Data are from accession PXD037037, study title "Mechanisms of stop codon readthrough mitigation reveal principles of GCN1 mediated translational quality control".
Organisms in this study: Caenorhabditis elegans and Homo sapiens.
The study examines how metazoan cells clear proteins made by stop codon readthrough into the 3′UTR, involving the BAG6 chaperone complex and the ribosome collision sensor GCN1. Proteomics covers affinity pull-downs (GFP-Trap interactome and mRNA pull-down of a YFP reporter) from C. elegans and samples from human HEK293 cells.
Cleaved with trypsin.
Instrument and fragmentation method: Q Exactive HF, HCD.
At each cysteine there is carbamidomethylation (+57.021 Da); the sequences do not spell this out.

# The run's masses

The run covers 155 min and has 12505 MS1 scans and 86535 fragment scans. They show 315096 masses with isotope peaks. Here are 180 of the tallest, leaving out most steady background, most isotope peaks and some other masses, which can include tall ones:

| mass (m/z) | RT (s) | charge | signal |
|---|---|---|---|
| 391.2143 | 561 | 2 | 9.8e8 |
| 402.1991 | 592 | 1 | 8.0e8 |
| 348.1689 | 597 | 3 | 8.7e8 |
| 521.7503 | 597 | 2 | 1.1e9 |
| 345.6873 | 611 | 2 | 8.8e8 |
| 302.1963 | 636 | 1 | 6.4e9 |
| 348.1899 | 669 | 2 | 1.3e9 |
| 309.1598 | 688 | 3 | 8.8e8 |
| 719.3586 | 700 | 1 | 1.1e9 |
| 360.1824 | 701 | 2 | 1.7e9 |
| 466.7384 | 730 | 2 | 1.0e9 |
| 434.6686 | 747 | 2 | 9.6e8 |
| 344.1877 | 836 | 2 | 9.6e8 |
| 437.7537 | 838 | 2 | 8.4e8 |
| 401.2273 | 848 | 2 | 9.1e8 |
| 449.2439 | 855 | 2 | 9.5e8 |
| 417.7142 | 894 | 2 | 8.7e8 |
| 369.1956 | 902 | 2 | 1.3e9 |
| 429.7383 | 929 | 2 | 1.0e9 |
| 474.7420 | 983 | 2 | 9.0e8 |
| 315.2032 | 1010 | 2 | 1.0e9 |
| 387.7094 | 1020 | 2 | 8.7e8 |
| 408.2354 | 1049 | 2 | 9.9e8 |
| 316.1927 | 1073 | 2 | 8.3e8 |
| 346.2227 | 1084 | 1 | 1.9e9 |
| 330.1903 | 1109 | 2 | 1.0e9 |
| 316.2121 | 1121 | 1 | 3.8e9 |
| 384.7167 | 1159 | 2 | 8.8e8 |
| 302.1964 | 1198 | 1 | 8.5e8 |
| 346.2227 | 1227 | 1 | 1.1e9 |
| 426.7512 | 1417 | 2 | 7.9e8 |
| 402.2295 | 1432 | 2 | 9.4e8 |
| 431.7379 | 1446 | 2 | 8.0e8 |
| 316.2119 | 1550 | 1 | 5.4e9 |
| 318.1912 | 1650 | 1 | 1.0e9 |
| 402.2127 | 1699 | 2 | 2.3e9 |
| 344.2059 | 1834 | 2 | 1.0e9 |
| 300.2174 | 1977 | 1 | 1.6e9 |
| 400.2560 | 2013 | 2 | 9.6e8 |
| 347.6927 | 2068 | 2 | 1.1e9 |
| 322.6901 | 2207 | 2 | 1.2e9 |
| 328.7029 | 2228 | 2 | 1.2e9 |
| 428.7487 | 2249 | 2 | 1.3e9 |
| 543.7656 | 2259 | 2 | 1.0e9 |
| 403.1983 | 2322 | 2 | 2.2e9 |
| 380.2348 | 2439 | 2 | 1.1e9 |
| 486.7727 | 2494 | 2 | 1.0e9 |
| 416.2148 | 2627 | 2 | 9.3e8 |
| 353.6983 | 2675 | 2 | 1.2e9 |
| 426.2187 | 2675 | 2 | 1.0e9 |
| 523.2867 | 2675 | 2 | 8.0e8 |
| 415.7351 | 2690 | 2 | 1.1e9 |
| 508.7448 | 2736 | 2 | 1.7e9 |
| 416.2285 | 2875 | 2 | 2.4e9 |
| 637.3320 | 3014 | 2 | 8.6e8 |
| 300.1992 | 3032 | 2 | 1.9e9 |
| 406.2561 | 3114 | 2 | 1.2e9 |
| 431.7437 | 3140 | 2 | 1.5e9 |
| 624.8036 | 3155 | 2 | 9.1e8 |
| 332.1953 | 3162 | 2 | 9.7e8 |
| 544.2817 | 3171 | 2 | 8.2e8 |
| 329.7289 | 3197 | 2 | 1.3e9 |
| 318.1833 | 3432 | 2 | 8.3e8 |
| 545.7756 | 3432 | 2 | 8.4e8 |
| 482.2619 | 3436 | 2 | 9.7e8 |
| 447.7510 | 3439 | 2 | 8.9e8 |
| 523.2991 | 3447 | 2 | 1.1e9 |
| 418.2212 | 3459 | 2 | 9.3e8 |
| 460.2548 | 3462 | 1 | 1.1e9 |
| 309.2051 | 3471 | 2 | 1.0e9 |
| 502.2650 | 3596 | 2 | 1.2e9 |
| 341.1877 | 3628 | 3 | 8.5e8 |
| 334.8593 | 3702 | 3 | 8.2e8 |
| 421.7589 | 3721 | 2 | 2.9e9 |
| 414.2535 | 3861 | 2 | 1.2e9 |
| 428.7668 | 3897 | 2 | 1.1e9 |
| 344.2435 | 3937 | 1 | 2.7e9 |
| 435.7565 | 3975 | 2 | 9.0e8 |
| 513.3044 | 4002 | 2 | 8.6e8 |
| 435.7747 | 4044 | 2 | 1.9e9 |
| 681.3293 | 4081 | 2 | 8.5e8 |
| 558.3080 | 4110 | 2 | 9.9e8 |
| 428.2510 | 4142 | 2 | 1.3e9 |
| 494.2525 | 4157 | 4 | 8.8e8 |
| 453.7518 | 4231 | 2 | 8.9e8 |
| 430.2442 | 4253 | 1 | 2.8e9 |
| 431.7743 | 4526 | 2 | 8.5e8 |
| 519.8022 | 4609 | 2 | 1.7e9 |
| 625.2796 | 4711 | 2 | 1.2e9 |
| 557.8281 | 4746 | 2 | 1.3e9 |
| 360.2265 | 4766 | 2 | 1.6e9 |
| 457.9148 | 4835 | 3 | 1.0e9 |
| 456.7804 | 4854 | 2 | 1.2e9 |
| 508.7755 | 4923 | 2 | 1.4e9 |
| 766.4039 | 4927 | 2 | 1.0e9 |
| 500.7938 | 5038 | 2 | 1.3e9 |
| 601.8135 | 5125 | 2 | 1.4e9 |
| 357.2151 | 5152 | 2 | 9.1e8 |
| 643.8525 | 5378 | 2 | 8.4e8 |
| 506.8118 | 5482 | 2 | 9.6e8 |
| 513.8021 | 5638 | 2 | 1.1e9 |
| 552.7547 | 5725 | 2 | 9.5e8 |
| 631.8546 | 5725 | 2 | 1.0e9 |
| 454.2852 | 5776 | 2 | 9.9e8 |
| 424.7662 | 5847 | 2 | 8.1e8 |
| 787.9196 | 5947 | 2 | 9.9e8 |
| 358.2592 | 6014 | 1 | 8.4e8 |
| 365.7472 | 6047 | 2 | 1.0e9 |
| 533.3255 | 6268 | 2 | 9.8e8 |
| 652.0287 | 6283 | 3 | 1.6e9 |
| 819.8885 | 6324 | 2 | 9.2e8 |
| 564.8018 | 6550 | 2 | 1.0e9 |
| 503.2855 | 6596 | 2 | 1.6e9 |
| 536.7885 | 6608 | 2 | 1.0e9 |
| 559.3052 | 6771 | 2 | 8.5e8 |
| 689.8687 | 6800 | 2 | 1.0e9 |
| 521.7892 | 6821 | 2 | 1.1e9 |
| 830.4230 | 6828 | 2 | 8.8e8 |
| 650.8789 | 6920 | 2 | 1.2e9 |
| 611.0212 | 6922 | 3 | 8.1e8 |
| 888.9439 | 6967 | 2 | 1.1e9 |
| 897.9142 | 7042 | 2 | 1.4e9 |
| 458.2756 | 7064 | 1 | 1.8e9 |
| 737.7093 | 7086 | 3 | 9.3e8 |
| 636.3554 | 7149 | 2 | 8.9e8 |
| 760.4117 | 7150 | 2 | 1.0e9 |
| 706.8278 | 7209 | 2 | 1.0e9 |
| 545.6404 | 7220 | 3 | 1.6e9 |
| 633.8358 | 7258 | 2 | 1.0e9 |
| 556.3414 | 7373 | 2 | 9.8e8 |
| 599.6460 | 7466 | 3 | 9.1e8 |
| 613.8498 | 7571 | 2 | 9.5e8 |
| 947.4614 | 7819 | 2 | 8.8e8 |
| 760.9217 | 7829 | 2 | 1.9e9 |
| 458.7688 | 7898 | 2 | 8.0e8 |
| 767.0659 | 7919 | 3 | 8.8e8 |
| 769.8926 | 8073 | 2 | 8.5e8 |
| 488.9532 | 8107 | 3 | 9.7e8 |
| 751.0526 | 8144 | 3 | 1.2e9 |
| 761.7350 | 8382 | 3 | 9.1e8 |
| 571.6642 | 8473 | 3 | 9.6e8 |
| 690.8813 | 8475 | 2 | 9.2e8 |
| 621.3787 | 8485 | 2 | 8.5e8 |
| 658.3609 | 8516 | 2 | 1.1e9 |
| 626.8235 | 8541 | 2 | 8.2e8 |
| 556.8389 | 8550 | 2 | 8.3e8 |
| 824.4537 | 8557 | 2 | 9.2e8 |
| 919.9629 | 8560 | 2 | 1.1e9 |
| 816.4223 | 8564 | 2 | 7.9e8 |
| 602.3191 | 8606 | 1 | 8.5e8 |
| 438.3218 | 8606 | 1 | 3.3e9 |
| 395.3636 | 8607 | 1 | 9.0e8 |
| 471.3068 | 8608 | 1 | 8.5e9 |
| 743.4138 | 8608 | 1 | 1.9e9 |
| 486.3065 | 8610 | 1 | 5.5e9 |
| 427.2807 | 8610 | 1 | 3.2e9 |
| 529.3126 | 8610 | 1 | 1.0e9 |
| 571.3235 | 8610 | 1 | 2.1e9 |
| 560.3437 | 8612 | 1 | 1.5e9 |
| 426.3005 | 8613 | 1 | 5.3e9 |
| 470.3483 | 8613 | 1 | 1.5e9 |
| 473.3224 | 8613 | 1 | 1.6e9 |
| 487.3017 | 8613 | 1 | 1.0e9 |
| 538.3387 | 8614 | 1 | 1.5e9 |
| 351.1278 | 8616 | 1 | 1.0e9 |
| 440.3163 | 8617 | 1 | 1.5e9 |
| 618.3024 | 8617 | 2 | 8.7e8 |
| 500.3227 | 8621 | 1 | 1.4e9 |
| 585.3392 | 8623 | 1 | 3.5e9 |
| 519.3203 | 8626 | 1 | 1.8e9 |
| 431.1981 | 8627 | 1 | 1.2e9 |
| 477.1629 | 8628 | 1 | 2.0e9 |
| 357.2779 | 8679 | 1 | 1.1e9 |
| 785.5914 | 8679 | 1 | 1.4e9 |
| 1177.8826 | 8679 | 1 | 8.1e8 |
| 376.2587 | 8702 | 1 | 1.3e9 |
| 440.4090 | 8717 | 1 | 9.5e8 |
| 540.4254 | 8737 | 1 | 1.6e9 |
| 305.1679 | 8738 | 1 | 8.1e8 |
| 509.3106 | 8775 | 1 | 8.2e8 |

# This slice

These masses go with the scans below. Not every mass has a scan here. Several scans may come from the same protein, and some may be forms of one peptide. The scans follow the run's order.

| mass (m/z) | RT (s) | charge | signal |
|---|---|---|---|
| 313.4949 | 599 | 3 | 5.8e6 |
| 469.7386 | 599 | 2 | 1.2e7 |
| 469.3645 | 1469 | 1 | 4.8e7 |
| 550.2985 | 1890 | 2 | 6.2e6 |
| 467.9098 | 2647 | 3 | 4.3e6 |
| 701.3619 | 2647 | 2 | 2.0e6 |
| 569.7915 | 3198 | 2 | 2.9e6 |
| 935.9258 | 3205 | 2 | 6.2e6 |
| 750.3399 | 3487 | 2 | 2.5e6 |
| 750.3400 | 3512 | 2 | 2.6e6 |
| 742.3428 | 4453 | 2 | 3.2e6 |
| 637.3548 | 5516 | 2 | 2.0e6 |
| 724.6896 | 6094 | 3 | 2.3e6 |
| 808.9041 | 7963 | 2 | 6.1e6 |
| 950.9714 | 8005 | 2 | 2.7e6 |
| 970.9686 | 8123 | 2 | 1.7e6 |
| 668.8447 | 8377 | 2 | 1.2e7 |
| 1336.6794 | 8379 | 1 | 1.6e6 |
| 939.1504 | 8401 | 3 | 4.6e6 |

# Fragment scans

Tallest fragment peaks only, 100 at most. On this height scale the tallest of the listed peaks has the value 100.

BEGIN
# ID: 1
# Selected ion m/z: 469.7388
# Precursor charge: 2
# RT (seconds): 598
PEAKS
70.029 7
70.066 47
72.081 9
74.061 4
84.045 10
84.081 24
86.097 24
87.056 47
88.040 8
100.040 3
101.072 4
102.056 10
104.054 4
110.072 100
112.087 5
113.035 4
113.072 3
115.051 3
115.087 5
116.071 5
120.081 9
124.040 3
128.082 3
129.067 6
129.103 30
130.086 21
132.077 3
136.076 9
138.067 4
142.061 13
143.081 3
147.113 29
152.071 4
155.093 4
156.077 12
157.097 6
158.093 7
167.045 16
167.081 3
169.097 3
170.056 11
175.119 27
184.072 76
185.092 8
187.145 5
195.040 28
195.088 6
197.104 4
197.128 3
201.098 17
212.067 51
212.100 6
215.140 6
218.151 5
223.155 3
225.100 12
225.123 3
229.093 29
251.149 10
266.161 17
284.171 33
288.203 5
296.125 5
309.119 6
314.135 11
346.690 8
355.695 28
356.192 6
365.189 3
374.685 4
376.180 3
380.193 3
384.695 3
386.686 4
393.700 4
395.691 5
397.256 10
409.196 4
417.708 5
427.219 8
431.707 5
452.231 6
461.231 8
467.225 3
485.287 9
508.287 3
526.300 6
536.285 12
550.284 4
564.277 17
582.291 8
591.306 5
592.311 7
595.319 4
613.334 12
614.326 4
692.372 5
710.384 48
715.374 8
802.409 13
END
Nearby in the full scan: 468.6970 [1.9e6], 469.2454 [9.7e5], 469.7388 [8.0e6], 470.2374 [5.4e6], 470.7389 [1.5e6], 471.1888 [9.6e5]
Sequence: NNPSELHK - high
What each peak is: 70.066 = Imm-P; 84.045 = Imm-E-H2O; 84.081 = Imm-K-NH3; 86.097 = Imm-L/I; 87.056 = a1; 102.056 = Imm-E; 110.072 = Imm-H; 129.103 = y1-H2O; 130.086 = y1-NH3; 147.113 = y1; 157.097 = int(PS-CO); 167.081 = int(PS-H2O); 185.092 = int(PS); 201.098 = a2; 212.067 = b2-NH3; 223.155 = int(LH-CO); 229.093 = b2; 251.149 = int(LH); 266.161 = y2-H2O; 284.171 = y2; 296.125 = int(PSE-H2O); 309.119 = b3-NH3; 314.135 = int(PSE); 346.690 = y6-H2O++; 355.695 = y6++; 380.193 = int(ELH); 397.256 = y3; 427.219 = int(PSEL); 467.225 = int(SELH); 508.287 = y4-H2O; 526.300 = y4; 564.277 = int(PSELH); 595.319 = y5-H2O; 613.334 = y5; 692.372 = y6-H2O; 710.384 = y6

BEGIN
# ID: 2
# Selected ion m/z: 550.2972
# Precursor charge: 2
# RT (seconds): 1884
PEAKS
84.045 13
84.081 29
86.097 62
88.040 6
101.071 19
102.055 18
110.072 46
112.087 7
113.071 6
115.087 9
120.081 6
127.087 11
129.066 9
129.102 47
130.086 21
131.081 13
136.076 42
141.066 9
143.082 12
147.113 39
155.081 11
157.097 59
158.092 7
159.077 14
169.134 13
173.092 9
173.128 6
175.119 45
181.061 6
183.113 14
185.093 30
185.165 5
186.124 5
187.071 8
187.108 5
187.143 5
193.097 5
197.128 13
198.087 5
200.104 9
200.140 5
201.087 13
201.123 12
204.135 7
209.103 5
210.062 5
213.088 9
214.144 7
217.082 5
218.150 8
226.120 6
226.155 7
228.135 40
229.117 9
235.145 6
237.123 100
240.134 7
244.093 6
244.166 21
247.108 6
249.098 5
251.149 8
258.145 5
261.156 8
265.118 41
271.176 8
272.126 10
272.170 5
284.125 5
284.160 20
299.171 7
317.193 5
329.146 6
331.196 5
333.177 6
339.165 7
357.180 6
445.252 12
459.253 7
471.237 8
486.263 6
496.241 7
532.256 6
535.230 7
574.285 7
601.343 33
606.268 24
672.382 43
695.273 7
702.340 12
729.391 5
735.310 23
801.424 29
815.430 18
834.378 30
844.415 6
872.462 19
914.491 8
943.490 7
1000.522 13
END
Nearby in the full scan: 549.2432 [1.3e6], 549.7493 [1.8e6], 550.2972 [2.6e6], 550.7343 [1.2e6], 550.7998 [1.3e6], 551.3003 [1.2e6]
Sequence: SPVIQDQSPK with an M+1 precursor - high
What each peak is: 84.045 = Imm-Q-NH3; 84.081 = Imm-K-NH3; 86.097 = Imm-L/I; 88.040 = Imm-D; 101.071 = Imm-Q; 129.102 = y1-H2O; 130.086 = y1-NH3; 147.113 = y1; 157.097 = a2; 185.093 = b2; 226.155 = y2-H2O; 244.166 = y2; 284.160 = b3; 331.196 = y3; 459.253 = y4; 574.285 = y5; 702.340 = y6; 815.430 = y7; 914.491 = y8

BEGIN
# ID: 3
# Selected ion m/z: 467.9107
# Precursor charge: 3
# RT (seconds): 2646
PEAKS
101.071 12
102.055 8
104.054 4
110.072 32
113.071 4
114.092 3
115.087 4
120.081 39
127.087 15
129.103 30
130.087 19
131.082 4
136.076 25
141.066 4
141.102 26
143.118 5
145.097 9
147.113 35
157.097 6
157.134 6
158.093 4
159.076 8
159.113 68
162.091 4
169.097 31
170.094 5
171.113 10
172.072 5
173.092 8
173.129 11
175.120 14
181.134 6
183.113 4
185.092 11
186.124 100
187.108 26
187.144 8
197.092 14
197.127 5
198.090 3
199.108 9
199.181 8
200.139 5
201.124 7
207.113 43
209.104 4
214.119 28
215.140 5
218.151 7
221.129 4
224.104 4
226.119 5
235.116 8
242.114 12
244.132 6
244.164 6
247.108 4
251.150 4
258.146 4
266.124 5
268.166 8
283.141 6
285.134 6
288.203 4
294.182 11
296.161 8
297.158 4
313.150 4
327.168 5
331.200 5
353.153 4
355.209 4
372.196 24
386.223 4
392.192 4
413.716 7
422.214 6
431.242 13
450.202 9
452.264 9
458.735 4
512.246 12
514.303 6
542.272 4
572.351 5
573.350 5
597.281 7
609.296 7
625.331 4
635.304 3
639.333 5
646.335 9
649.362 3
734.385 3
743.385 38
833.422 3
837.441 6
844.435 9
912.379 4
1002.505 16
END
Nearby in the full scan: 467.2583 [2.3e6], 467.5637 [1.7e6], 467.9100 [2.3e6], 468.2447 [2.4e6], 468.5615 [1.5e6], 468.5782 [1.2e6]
Sequence: NVSVGTTPSQHFK - high
What each peak is: 101.071 = Imm-Q; 110.072 = Imm-H; 120.081 = Imm-F; 129.103 = y1-H2O; 130.087 = y1-NH3; 147.113 = y1; 186.124 = a2; 197.092 = b2-NH3; 214.119 = b2; 226.119 = int(SVG-H2O); 244.132 = int(SVG); 258.146 = int(VGT); 283.141 = b3-H2O; 294.182 = y2; 313.150 = int(PSQ); 372.196 = y6++; 413.716 = y7-H2O++; 431.242 = y3; 542.272 = y4-NH3; 597.281 = int(PSQHF); 646.335 = y5; 743.385 = y6; 844.435 = y7; 1002.505 = y9

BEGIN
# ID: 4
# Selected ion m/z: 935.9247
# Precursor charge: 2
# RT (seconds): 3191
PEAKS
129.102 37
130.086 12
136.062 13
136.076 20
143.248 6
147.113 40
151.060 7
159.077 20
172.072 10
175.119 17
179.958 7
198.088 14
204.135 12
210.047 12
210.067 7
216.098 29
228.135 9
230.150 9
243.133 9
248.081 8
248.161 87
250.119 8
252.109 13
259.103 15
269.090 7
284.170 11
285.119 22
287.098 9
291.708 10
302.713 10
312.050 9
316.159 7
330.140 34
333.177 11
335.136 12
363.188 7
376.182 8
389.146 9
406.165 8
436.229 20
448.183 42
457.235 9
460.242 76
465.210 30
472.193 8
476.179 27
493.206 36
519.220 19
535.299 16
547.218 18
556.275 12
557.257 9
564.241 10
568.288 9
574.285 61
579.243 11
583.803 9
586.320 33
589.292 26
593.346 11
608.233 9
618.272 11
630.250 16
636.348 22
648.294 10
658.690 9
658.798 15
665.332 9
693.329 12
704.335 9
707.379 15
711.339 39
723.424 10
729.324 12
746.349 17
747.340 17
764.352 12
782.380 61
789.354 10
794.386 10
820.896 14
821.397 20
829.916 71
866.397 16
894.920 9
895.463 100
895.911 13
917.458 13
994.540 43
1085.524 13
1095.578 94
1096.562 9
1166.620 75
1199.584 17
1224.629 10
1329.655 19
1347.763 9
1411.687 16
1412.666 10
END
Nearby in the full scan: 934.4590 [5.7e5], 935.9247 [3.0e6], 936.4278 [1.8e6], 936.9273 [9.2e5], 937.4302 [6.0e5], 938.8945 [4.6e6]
Sequence: unknown

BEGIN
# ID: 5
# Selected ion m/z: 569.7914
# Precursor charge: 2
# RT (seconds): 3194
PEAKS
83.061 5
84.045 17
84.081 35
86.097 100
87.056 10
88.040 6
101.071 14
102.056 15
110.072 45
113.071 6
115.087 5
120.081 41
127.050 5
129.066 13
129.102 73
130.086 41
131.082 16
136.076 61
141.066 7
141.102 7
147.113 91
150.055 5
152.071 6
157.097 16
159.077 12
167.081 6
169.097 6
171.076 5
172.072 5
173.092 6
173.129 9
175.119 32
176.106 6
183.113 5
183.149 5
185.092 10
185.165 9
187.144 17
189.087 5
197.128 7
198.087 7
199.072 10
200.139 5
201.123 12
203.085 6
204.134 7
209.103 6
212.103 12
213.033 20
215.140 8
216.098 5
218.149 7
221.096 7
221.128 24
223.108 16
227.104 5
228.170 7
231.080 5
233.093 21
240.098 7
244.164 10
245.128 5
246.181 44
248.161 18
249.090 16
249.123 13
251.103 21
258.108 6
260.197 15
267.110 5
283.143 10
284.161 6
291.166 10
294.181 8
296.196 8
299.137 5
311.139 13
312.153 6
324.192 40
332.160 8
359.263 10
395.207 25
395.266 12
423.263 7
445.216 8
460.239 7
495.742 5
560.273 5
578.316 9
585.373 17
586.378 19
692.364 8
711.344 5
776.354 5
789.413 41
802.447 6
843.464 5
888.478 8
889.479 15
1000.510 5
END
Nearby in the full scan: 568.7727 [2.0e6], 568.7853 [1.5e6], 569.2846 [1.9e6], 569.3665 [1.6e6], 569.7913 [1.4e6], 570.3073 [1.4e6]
Sequence: YSVPNSSLSGK - fairly high
What each peak is: 84.081 = Imm-K-NH3; 86.097 = Imm-L/I; 87.056 = Imm-N; 129.102 = y1-H2O; 130.086 = y1-NH3; 136.076 = Imm-Y; 147.113 = y1; 204.134 = y2; 223.108 = a2; 233.093 = b2-H2O; 251.103 = b2; 284.161 = int(SVP); 291.166 = y3; 299.137 = int(PNS); 332.160 = b3-H2O; 395.207 = y8++; 578.316 = y6; 692.364 = y7; 789.413 = y8; 888.478 = y9

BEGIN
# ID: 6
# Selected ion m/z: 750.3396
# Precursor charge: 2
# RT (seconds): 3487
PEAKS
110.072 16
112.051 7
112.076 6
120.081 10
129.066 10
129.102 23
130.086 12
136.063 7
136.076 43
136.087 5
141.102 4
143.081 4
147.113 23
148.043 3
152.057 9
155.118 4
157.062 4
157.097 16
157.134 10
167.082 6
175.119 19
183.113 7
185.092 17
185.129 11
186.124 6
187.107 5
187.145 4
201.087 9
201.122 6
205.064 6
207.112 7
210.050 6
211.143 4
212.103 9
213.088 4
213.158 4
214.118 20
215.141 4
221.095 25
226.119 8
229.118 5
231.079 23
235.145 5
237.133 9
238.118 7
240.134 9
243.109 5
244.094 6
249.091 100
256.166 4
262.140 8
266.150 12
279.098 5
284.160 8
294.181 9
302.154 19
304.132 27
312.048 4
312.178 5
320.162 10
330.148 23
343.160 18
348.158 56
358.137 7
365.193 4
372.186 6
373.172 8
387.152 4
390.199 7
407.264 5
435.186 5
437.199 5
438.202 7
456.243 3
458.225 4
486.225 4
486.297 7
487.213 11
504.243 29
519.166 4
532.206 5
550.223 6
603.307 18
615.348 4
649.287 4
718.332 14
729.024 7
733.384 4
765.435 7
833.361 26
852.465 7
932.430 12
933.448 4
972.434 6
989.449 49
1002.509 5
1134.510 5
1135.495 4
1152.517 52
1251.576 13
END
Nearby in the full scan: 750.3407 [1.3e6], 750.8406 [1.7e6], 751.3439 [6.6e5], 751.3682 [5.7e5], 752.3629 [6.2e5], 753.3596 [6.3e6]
Sequence: M[Oxidation]TVYGVDDVNQDK - high
What each peak is: 129.102 = y1-H2O; 130.086 = y1-NH3; 136.076 = Imm-Y; 147.113 = y1; 157.097 = int(GV); 183.113 = int(TV-H2O); 185.092 = b2-CH4SO; 186.124 = int(VN-CO); 201.122 = int(TV); 214.118 = int(VN); 221.095 = a2; 231.079 = b2-H2O; 243.109 = int(NQ); 244.094 = int(QD); 249.091 = b2; 262.140 = y2; 284.160 = b3-CH4SO; 320.162 = a3; 330.148 = b3-H2O; 348.158 = b3; 358.137 = int(NQD); 372.186 = y3-H2O; 373.172 = y3-NH3; 387.152 = int(GVDD); 390.199 = y3; 435.186 = int(YGVD); 486.225 = y4-H2O; 487.213 = y4-NH3; 504.243 = y4; 603.307 = y5; 718.332 = y6; 833.361 = y7; 932.430 = y8; 972.434 = y9-NH3; 989.449 = y9; 1134.510 = y10-H2O; 1135.495 = y10-NH3; 1152.517 = y10; 1251.576 = y11

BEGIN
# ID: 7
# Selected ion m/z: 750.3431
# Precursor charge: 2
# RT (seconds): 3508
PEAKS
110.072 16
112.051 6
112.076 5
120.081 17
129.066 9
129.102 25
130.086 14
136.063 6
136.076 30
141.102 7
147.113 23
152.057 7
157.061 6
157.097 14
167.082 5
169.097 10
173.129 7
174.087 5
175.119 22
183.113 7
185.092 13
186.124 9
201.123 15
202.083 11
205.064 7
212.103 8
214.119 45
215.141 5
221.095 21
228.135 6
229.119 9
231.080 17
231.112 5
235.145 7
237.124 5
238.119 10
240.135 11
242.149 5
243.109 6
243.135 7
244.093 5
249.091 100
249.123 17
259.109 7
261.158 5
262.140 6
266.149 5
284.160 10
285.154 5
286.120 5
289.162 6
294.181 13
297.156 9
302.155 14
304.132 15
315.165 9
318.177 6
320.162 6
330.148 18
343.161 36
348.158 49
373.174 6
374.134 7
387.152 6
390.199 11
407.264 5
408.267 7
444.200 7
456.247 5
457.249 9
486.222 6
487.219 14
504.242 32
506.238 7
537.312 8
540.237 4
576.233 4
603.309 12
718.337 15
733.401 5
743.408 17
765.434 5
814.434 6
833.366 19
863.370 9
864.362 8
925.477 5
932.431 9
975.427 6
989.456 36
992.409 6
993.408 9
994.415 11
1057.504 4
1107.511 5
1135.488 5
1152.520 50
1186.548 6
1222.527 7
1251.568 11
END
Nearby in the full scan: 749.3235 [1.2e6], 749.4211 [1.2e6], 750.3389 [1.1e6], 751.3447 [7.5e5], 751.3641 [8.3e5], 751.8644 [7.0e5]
The same precursor as scan 6 and at about the same time. Recurring here: that scan's y3, y4, y5, y6, y7, y8, y9 and y10.
Sequence: M[Oxidation]TVYGVDDVNQDK - high
What each peak is: 129.102 = y1-H2O; 130.086 = y1-NH3; 136.076 = Imm-Y; 147.113 = y1; 157.097 = int(GV); 173.129 = int(TV-CO); 183.113 = int(TV-H2O); 185.092 = b2-CH4SO; 186.124 = int(VN-CO); 201.123 = int(TV); 214.119 = int(VN); 221.095 = a2; 231.080 = b2-H2O; 243.109 = int(NQ); 244.093 = int(QD); 249.091 = b2; 262.140 = y2; 284.160 = b3-CH4SO; 320.162 = a3; 330.148 = b3-H2O; 348.158 = b3; 373.174 = y3-NH3; 387.152 = int(GVDD); 390.199 = y3; 487.219 = y4-NH3; 504.242 = y4; 603.309 = y5; 718.337 = y6; 833.366 = y7; 932.431 = y8; 989.456 = y9; 1135.488 = y10-NH3; 1152.520 = y10

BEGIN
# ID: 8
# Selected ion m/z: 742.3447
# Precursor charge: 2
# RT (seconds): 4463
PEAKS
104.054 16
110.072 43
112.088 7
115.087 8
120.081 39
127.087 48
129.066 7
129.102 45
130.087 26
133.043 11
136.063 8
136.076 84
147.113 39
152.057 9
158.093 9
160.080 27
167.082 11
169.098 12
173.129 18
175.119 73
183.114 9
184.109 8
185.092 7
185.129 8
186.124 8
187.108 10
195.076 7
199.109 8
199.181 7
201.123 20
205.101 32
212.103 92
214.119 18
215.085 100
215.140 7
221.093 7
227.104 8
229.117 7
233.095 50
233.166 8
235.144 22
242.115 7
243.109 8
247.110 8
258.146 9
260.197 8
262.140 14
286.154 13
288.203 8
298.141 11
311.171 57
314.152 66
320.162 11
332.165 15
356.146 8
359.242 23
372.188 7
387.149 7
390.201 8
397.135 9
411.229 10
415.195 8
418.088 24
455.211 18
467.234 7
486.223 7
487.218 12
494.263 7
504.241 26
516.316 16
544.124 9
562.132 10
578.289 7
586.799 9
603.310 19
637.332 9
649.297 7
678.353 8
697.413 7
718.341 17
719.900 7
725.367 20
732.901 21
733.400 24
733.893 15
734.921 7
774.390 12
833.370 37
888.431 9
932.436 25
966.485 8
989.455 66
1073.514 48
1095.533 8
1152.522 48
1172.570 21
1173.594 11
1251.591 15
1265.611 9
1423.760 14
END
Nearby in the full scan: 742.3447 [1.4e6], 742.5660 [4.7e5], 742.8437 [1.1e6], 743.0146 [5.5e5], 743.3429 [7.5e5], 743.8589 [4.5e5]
Against scan 6, this peptide measures about 15.99 Da lighter. Recurring here: that scan's y4, y5, y6, y7, y8, y9, y10 and y11. Moved by the same mass: that scan's b2 to 233.095, b3 to 332.165.
Sequence: MTVYGVDDVNQDK - high
What each peak is: 104.054 = Imm-M; 129.102 = y1-H2O; 130.087 = y1-NH3; 136.076 = Imm-Y; 147.113 = y1; 205.101 = a2; 215.085 = b2-H2O; 233.095 = b2; 262.140 = y2; 314.152 = b3-H2O; 320.162 = int(VYG); 332.165 = b3; 372.188 = y3-H2O; 390.201 = y3; 487.218 = y4-NH3; 504.241 = y4; 603.310 = y5; 718.341 = y6; 833.370 = y7; 932.436 = y8; 989.455 = y9; 1152.522 = y10; 1251.591 = y11

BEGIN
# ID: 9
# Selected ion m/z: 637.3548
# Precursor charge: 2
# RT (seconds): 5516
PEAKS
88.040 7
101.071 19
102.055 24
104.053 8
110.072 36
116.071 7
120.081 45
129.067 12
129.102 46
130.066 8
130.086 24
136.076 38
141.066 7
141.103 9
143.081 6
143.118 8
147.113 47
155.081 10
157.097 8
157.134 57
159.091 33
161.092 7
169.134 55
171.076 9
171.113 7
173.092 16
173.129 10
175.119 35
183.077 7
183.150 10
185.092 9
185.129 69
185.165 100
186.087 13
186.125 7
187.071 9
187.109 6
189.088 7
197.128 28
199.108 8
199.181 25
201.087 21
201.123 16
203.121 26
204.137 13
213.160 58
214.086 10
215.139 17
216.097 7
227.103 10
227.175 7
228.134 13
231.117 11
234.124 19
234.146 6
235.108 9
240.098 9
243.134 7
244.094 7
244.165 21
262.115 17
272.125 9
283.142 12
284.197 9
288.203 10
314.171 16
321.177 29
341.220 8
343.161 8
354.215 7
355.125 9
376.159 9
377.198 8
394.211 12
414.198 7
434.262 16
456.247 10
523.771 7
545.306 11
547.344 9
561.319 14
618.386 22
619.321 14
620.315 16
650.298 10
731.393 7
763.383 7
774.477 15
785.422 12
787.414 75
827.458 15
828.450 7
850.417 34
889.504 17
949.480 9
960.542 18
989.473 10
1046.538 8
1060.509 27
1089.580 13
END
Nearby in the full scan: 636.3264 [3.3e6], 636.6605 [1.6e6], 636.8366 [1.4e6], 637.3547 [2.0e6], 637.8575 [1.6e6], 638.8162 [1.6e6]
Sequence: LAEADGVALISSK - high
What each peak is: 88.040 = Imm-D; 102.055 = Imm-E; 129.102 = y1-H2O; 130.086 = y1-NH3; 147.113 = y1; 157.134 = a2; 185.129 = b2; 228.134 = int(GVA); 234.146 = y2; 244.094 = int(ADG); 272.125 = int(AEA); 314.171 = b3; 321.177 = y3; 341.220 = int(GVAL); 343.161 = int(ADGV); 434.262 = y4; 547.344 = y5; 618.386 = y6; 774.477 = y8; 889.504 = y9; 960.542 = y10; 1089.580 = y11
Likely interfering peptide: LVASDPEAIMAR, charge 2, m/z 636.84; its peaks: 175.119 = y1; 213.160 = b2; 284.197 = b3; 377.198 = y3; 561.319 = y5; 787.414 = y7; 989.473 = y9; 1060.509 = y10

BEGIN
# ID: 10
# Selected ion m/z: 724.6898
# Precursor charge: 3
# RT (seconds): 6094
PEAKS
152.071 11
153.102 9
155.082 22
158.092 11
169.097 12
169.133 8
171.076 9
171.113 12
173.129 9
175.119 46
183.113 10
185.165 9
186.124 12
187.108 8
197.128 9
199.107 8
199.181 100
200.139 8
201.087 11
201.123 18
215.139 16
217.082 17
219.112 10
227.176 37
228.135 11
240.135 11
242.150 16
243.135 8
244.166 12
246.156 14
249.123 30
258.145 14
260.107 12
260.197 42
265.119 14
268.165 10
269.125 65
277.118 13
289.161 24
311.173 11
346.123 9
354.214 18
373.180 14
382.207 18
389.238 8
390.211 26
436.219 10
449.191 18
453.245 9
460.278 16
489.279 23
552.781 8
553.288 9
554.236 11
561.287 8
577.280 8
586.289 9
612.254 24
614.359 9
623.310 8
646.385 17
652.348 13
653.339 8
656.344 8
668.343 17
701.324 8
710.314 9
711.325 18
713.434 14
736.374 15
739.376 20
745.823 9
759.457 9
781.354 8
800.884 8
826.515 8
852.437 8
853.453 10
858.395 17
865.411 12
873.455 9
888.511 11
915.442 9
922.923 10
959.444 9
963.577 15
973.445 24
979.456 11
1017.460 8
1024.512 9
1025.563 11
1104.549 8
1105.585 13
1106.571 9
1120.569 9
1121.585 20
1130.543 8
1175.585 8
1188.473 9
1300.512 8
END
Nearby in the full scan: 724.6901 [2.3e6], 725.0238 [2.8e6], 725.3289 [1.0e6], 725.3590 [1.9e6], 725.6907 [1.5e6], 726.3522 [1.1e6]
Sequence: LLTDEECATNHEISVAELK - high
What each peak is: 199.181 = a2; 227.176 = b2; 240.135 = int(SVA-H2O); 258.145 = int(SVA); 260.197 = y2; 346.123 = int(TDE); 389.238 = y3; 460.278 = y4; 646.385 = y6; 656.344 = y12++; 701.324 = b6; 736.374 = y13++; 759.457 = y7; 800.884 = y14++; 865.411 = y15++; 888.511 = y8; 922.923 = y16++; 973.445 = y17++; 1025.563 = y9; 1121.585 = y10-H2O

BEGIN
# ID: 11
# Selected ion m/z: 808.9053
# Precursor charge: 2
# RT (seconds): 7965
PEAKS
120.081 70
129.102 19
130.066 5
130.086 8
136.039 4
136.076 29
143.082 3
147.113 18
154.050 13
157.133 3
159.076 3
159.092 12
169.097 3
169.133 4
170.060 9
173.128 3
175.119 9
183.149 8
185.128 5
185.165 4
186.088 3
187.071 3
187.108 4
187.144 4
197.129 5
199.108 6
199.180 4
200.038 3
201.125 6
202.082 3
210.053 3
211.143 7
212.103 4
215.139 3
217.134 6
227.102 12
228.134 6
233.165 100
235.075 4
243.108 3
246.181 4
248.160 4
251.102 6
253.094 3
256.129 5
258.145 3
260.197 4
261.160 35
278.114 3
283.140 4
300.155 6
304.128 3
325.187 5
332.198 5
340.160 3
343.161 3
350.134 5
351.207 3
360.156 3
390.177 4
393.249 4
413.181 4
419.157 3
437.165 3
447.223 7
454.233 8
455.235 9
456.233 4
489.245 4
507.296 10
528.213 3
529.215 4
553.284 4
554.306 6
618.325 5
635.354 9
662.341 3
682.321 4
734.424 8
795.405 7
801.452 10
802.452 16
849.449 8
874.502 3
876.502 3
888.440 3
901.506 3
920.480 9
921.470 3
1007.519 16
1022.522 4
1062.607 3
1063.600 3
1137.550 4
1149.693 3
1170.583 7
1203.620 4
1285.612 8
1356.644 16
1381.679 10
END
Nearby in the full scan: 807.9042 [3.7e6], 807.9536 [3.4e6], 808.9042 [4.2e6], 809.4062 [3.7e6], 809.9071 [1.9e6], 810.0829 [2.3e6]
Sequence: FIADYSADVQNFVK - high
What each peak is: 120.081 = Imm-F; 129.102 = y1-H2O; 130.086 = y1-NH3; 136.076 = Imm-Y; 147.113 = y1; 157.133 = int(IA-CO); 159.076 = int(SA); 185.128 = int(IA); 187.071 = int(AD); 228.134 = int(VQ); 233.165 = a2; 243.108 = int(QN); 246.181 = y2; 251.102 = int(YS); 261.160 = b2; 300.155 = int(IAD); 332.198 = b3; 343.161 = int(DVQ); 350.134 = int(ADY); 390.177 = int(QNF); 393.249 = y3; 437.165 = int(ADYS); 447.223 = b4; 489.245 = int(VQNF); 507.296 = y4; 618.325 = y5-NH3; 635.354 = y5; 734.424 = y6; 849.449 = y7; 920.480 = y8; 1007.519 = y9; 1170.583 = y10; 1285.612 = y11; 1356.644 = y12

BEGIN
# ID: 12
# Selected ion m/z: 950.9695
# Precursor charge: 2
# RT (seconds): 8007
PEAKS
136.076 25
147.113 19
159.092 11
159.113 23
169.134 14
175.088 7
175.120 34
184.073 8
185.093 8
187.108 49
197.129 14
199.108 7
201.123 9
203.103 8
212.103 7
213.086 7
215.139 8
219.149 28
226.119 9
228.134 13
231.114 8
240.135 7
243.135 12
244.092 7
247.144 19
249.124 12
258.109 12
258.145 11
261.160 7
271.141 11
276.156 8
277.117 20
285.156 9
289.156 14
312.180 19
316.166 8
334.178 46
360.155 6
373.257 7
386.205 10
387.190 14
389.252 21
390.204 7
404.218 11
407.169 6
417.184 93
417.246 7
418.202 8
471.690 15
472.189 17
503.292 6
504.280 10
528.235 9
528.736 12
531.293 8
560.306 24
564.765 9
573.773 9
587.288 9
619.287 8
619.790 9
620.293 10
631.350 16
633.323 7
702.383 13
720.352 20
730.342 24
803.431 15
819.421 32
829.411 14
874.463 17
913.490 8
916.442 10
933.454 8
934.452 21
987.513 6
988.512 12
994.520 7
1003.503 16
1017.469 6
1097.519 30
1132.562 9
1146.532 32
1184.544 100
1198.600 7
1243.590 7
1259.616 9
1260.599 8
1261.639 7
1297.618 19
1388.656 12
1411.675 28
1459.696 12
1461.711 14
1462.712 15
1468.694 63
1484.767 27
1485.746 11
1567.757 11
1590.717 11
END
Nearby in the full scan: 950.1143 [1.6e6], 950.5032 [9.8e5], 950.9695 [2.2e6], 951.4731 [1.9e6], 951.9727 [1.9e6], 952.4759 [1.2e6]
Sequence: SVFVGNISYDVSEDTIR - high
What each peak is: 136.076 = Imm-Y; 159.113 = a2; 175.120 = y1; 187.108 = b2; 271.141 = int(VGN); 285.156 = int(GNI); 316.166 = b3-H2O; 334.178 = b3; 389.252 = y3; 504.280 = y4; 587.288 = b6-NH3; 633.323 = y5; 720.352 = y6; 819.421 = y7; 916.442 = y8-H2O; 934.452 = y8; 1097.519 = y9; 1184.544 = y10; 1297.618 = y11; 1411.675 = y12; 1468.694 = y13; 1567.757 = y14

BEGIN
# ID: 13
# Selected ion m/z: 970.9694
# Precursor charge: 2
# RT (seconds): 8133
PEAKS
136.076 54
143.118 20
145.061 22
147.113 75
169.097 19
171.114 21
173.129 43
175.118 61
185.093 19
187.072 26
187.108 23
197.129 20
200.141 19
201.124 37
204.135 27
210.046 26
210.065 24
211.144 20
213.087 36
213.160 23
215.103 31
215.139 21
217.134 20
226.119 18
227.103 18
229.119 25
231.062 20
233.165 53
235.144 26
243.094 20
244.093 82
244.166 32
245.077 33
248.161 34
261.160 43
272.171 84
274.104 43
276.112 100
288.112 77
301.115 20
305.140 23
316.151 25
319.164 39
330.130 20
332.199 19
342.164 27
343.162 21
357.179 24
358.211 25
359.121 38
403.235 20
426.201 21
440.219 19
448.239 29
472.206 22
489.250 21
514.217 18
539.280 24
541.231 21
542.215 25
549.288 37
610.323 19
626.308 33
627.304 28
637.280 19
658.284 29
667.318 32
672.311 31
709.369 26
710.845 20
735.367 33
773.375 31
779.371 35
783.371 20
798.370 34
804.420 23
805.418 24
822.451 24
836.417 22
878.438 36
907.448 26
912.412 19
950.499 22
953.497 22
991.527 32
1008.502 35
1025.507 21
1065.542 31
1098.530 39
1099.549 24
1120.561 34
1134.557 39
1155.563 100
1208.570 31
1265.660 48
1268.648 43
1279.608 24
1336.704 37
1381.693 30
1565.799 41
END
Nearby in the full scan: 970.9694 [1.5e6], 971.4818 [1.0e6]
Sequence: DAGMTQASIDQLSAFTQR with an M+1 precursor - fairly high
What each peak is: 175.118 = y1; 187.072 = b2; 244.093 = b3; 709.369 = y6; 805.418 = y7-NH3; 822.451 = y7; 950.499 = y8; 1065.542 = y9; 1265.660 = y11; 1336.704 = y12; 1565.799 = y14

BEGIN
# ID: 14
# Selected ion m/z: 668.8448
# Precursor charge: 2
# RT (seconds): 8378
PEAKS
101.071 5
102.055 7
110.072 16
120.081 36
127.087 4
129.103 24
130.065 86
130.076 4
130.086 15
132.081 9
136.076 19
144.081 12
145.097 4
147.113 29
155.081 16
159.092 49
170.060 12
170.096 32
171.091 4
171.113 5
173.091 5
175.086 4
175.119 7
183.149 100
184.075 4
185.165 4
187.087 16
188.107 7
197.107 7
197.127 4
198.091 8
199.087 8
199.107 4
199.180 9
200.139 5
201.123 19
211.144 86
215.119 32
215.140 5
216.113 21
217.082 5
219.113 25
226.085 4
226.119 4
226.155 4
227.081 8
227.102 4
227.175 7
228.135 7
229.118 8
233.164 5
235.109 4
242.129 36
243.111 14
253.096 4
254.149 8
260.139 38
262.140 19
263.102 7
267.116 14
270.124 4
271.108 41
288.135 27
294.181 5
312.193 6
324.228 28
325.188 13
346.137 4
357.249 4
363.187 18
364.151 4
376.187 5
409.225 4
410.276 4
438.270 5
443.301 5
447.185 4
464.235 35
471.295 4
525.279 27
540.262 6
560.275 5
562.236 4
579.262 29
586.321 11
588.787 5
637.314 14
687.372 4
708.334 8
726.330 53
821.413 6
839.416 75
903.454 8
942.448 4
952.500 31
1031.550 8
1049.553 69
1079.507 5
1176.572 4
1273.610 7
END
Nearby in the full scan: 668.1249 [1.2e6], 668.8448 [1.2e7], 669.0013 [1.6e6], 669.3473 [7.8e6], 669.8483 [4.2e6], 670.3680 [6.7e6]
Sequence: WTPLLFDTTDK - high
What each peak is: 120.081 = Imm-F; 129.103 = y1-H2O; 130.086 = y1-NH3; 147.113 = y1; 159.092 = Imm-W; 260.139 = a2; 262.140 = y2; 270.124 = b2-H2O; 288.135 = b2; 294.181 = int(TPL-H2O); 312.193 = int(TPL); 324.228 = int(PLL); 346.137 = int(FDT-H2O); 363.187 = y3; 364.151 = int(FDT); 376.187 = int(LFD); 464.235 = y4; 471.295 = int(PLLF); 525.279 = y9++; 562.236 = y5-NH3; 579.262 = y5; 586.321 = int(PLLFD); 687.372 = int(PLLFDT); 726.330 = y6; 839.416 = y7; 952.500 = y8; 1031.550 = y9-H2O; 1049.553 = y9

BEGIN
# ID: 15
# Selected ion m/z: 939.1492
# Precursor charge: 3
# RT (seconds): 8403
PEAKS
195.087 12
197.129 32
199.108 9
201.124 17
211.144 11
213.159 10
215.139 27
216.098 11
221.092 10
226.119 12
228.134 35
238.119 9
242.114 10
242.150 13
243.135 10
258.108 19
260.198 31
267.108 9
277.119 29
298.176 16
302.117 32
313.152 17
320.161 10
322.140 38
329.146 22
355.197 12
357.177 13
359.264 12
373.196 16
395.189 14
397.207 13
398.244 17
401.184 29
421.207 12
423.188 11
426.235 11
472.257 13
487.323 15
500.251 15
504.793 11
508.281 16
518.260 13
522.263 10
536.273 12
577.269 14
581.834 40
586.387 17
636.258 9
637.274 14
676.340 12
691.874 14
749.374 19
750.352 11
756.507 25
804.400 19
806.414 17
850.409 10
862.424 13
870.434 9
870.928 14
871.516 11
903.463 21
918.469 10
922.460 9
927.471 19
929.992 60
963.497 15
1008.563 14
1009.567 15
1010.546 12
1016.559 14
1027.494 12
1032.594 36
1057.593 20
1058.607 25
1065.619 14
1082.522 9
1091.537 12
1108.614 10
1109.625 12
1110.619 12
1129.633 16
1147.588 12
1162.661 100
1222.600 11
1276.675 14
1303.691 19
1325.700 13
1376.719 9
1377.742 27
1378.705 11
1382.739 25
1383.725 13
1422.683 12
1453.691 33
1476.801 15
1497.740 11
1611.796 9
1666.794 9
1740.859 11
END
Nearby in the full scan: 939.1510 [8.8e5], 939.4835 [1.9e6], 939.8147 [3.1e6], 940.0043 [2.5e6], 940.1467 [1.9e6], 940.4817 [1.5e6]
Sequence: LTTGYVQEAIENNGYPGHDGIVQVLK - high
What each peak is: 197.129 = b2-H2O; 215.139 = b2; 260.198 = y2; 298.176 = b3-H2O; 320.161 = int(GYV); 322.140 = int(TGY); 329.146 = int(QEA); 355.197 = b4-H2O; 357.177 = int(VQE); 359.264 = y3; 421.207 = int(TGYV); 423.188 = int(TTGY); 487.323 = y4; 504.793 = y9++; 518.260 = b5-H2O; 536.273 = b5; 577.269 = int(PGHDGI); 581.834 = y11++; 586.387 = y5; 691.874 = y13++; 756.507 = y7; 870.434 = y16++; 871.516 = y8; 918.469 = y17-NH3++; 963.497 = b9; 1065.619 = y10; 1082.522 = y20-NH3++; 1162.661 = y11; 1325.700 = y12; 1382.739 = y13

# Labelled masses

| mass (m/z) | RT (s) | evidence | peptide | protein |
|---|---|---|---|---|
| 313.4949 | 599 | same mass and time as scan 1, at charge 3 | NNPSELHK | cpf-2 |
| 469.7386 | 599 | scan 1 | NNPSELHK | cpf-2 |
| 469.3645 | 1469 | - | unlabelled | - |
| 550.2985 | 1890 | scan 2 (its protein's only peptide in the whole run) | SPVIQDQSPK with an M+1 precursor | ppfr-2 (rests on one peptide) |
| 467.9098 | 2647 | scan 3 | NVSVGTTPSQHFK | obr-4 |
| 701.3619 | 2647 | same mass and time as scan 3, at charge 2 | NVSVGTTPSQHFK | obr-4 |
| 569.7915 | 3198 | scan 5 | YSVPNSSLSGK | obr-4 |
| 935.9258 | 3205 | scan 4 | unlabelled | - |
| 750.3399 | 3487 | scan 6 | M[Oxidation]TVYGVDDVNQDK | rpa-1 |
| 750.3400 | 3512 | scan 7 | M[Oxidation]TVYGVDDVNQDK | rpa-1 |
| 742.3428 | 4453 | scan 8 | MTVYGVDDVNQDK | rpa-1 |
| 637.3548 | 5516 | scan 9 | LAEADGVALISSK | hum-8 |
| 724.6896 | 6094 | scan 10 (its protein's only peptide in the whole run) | LLTDEECATNHEISVAELK | B0495.5 (rests on one peptide) |
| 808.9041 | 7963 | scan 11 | FIADYSADVQNFVK | C55A1.6 |
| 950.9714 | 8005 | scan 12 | SVFVGNISYDVSEDTIR | cpf-2 |
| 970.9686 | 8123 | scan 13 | DAGMTQASIDQLSAFTQR with an M+1 precursor | C55A1.6 |
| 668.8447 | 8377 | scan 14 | WTPLLFDTTDK | obr-4 |
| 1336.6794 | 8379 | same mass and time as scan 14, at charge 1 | WTPLLFDTTDK | obr-4 |
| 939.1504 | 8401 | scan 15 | LTTGYVQEAIENNGYPGHDGIVQVLK | rpa-1 |

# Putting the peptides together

- Scans 1 and 12: 2 peptides of RRM domain-containing protein (cpf-2, O45577). These scans cover residues 19-35 and 156-163 of its 336 residues.
- Scans 3, 5 and 14: 3 peptides of Oxysterol-binding protein (obr-4, O01686). These scans cover residues 101-113, 407-417 and 650-660 of its 676 residues.
- Scans 6, 7, 8 and 15: 2 peptides of Probable replication factor A 73 kDa subunit (rpa-1, Q19537). These scans cover residues 22-47 and 625-637 of its 655 residues.
- Scans 11 and 13: 2 peptides of DUF148 domain-containing protein (C55A1.6, O17712). These scans cover residues 36-53 and 71-84 of its 104 residues.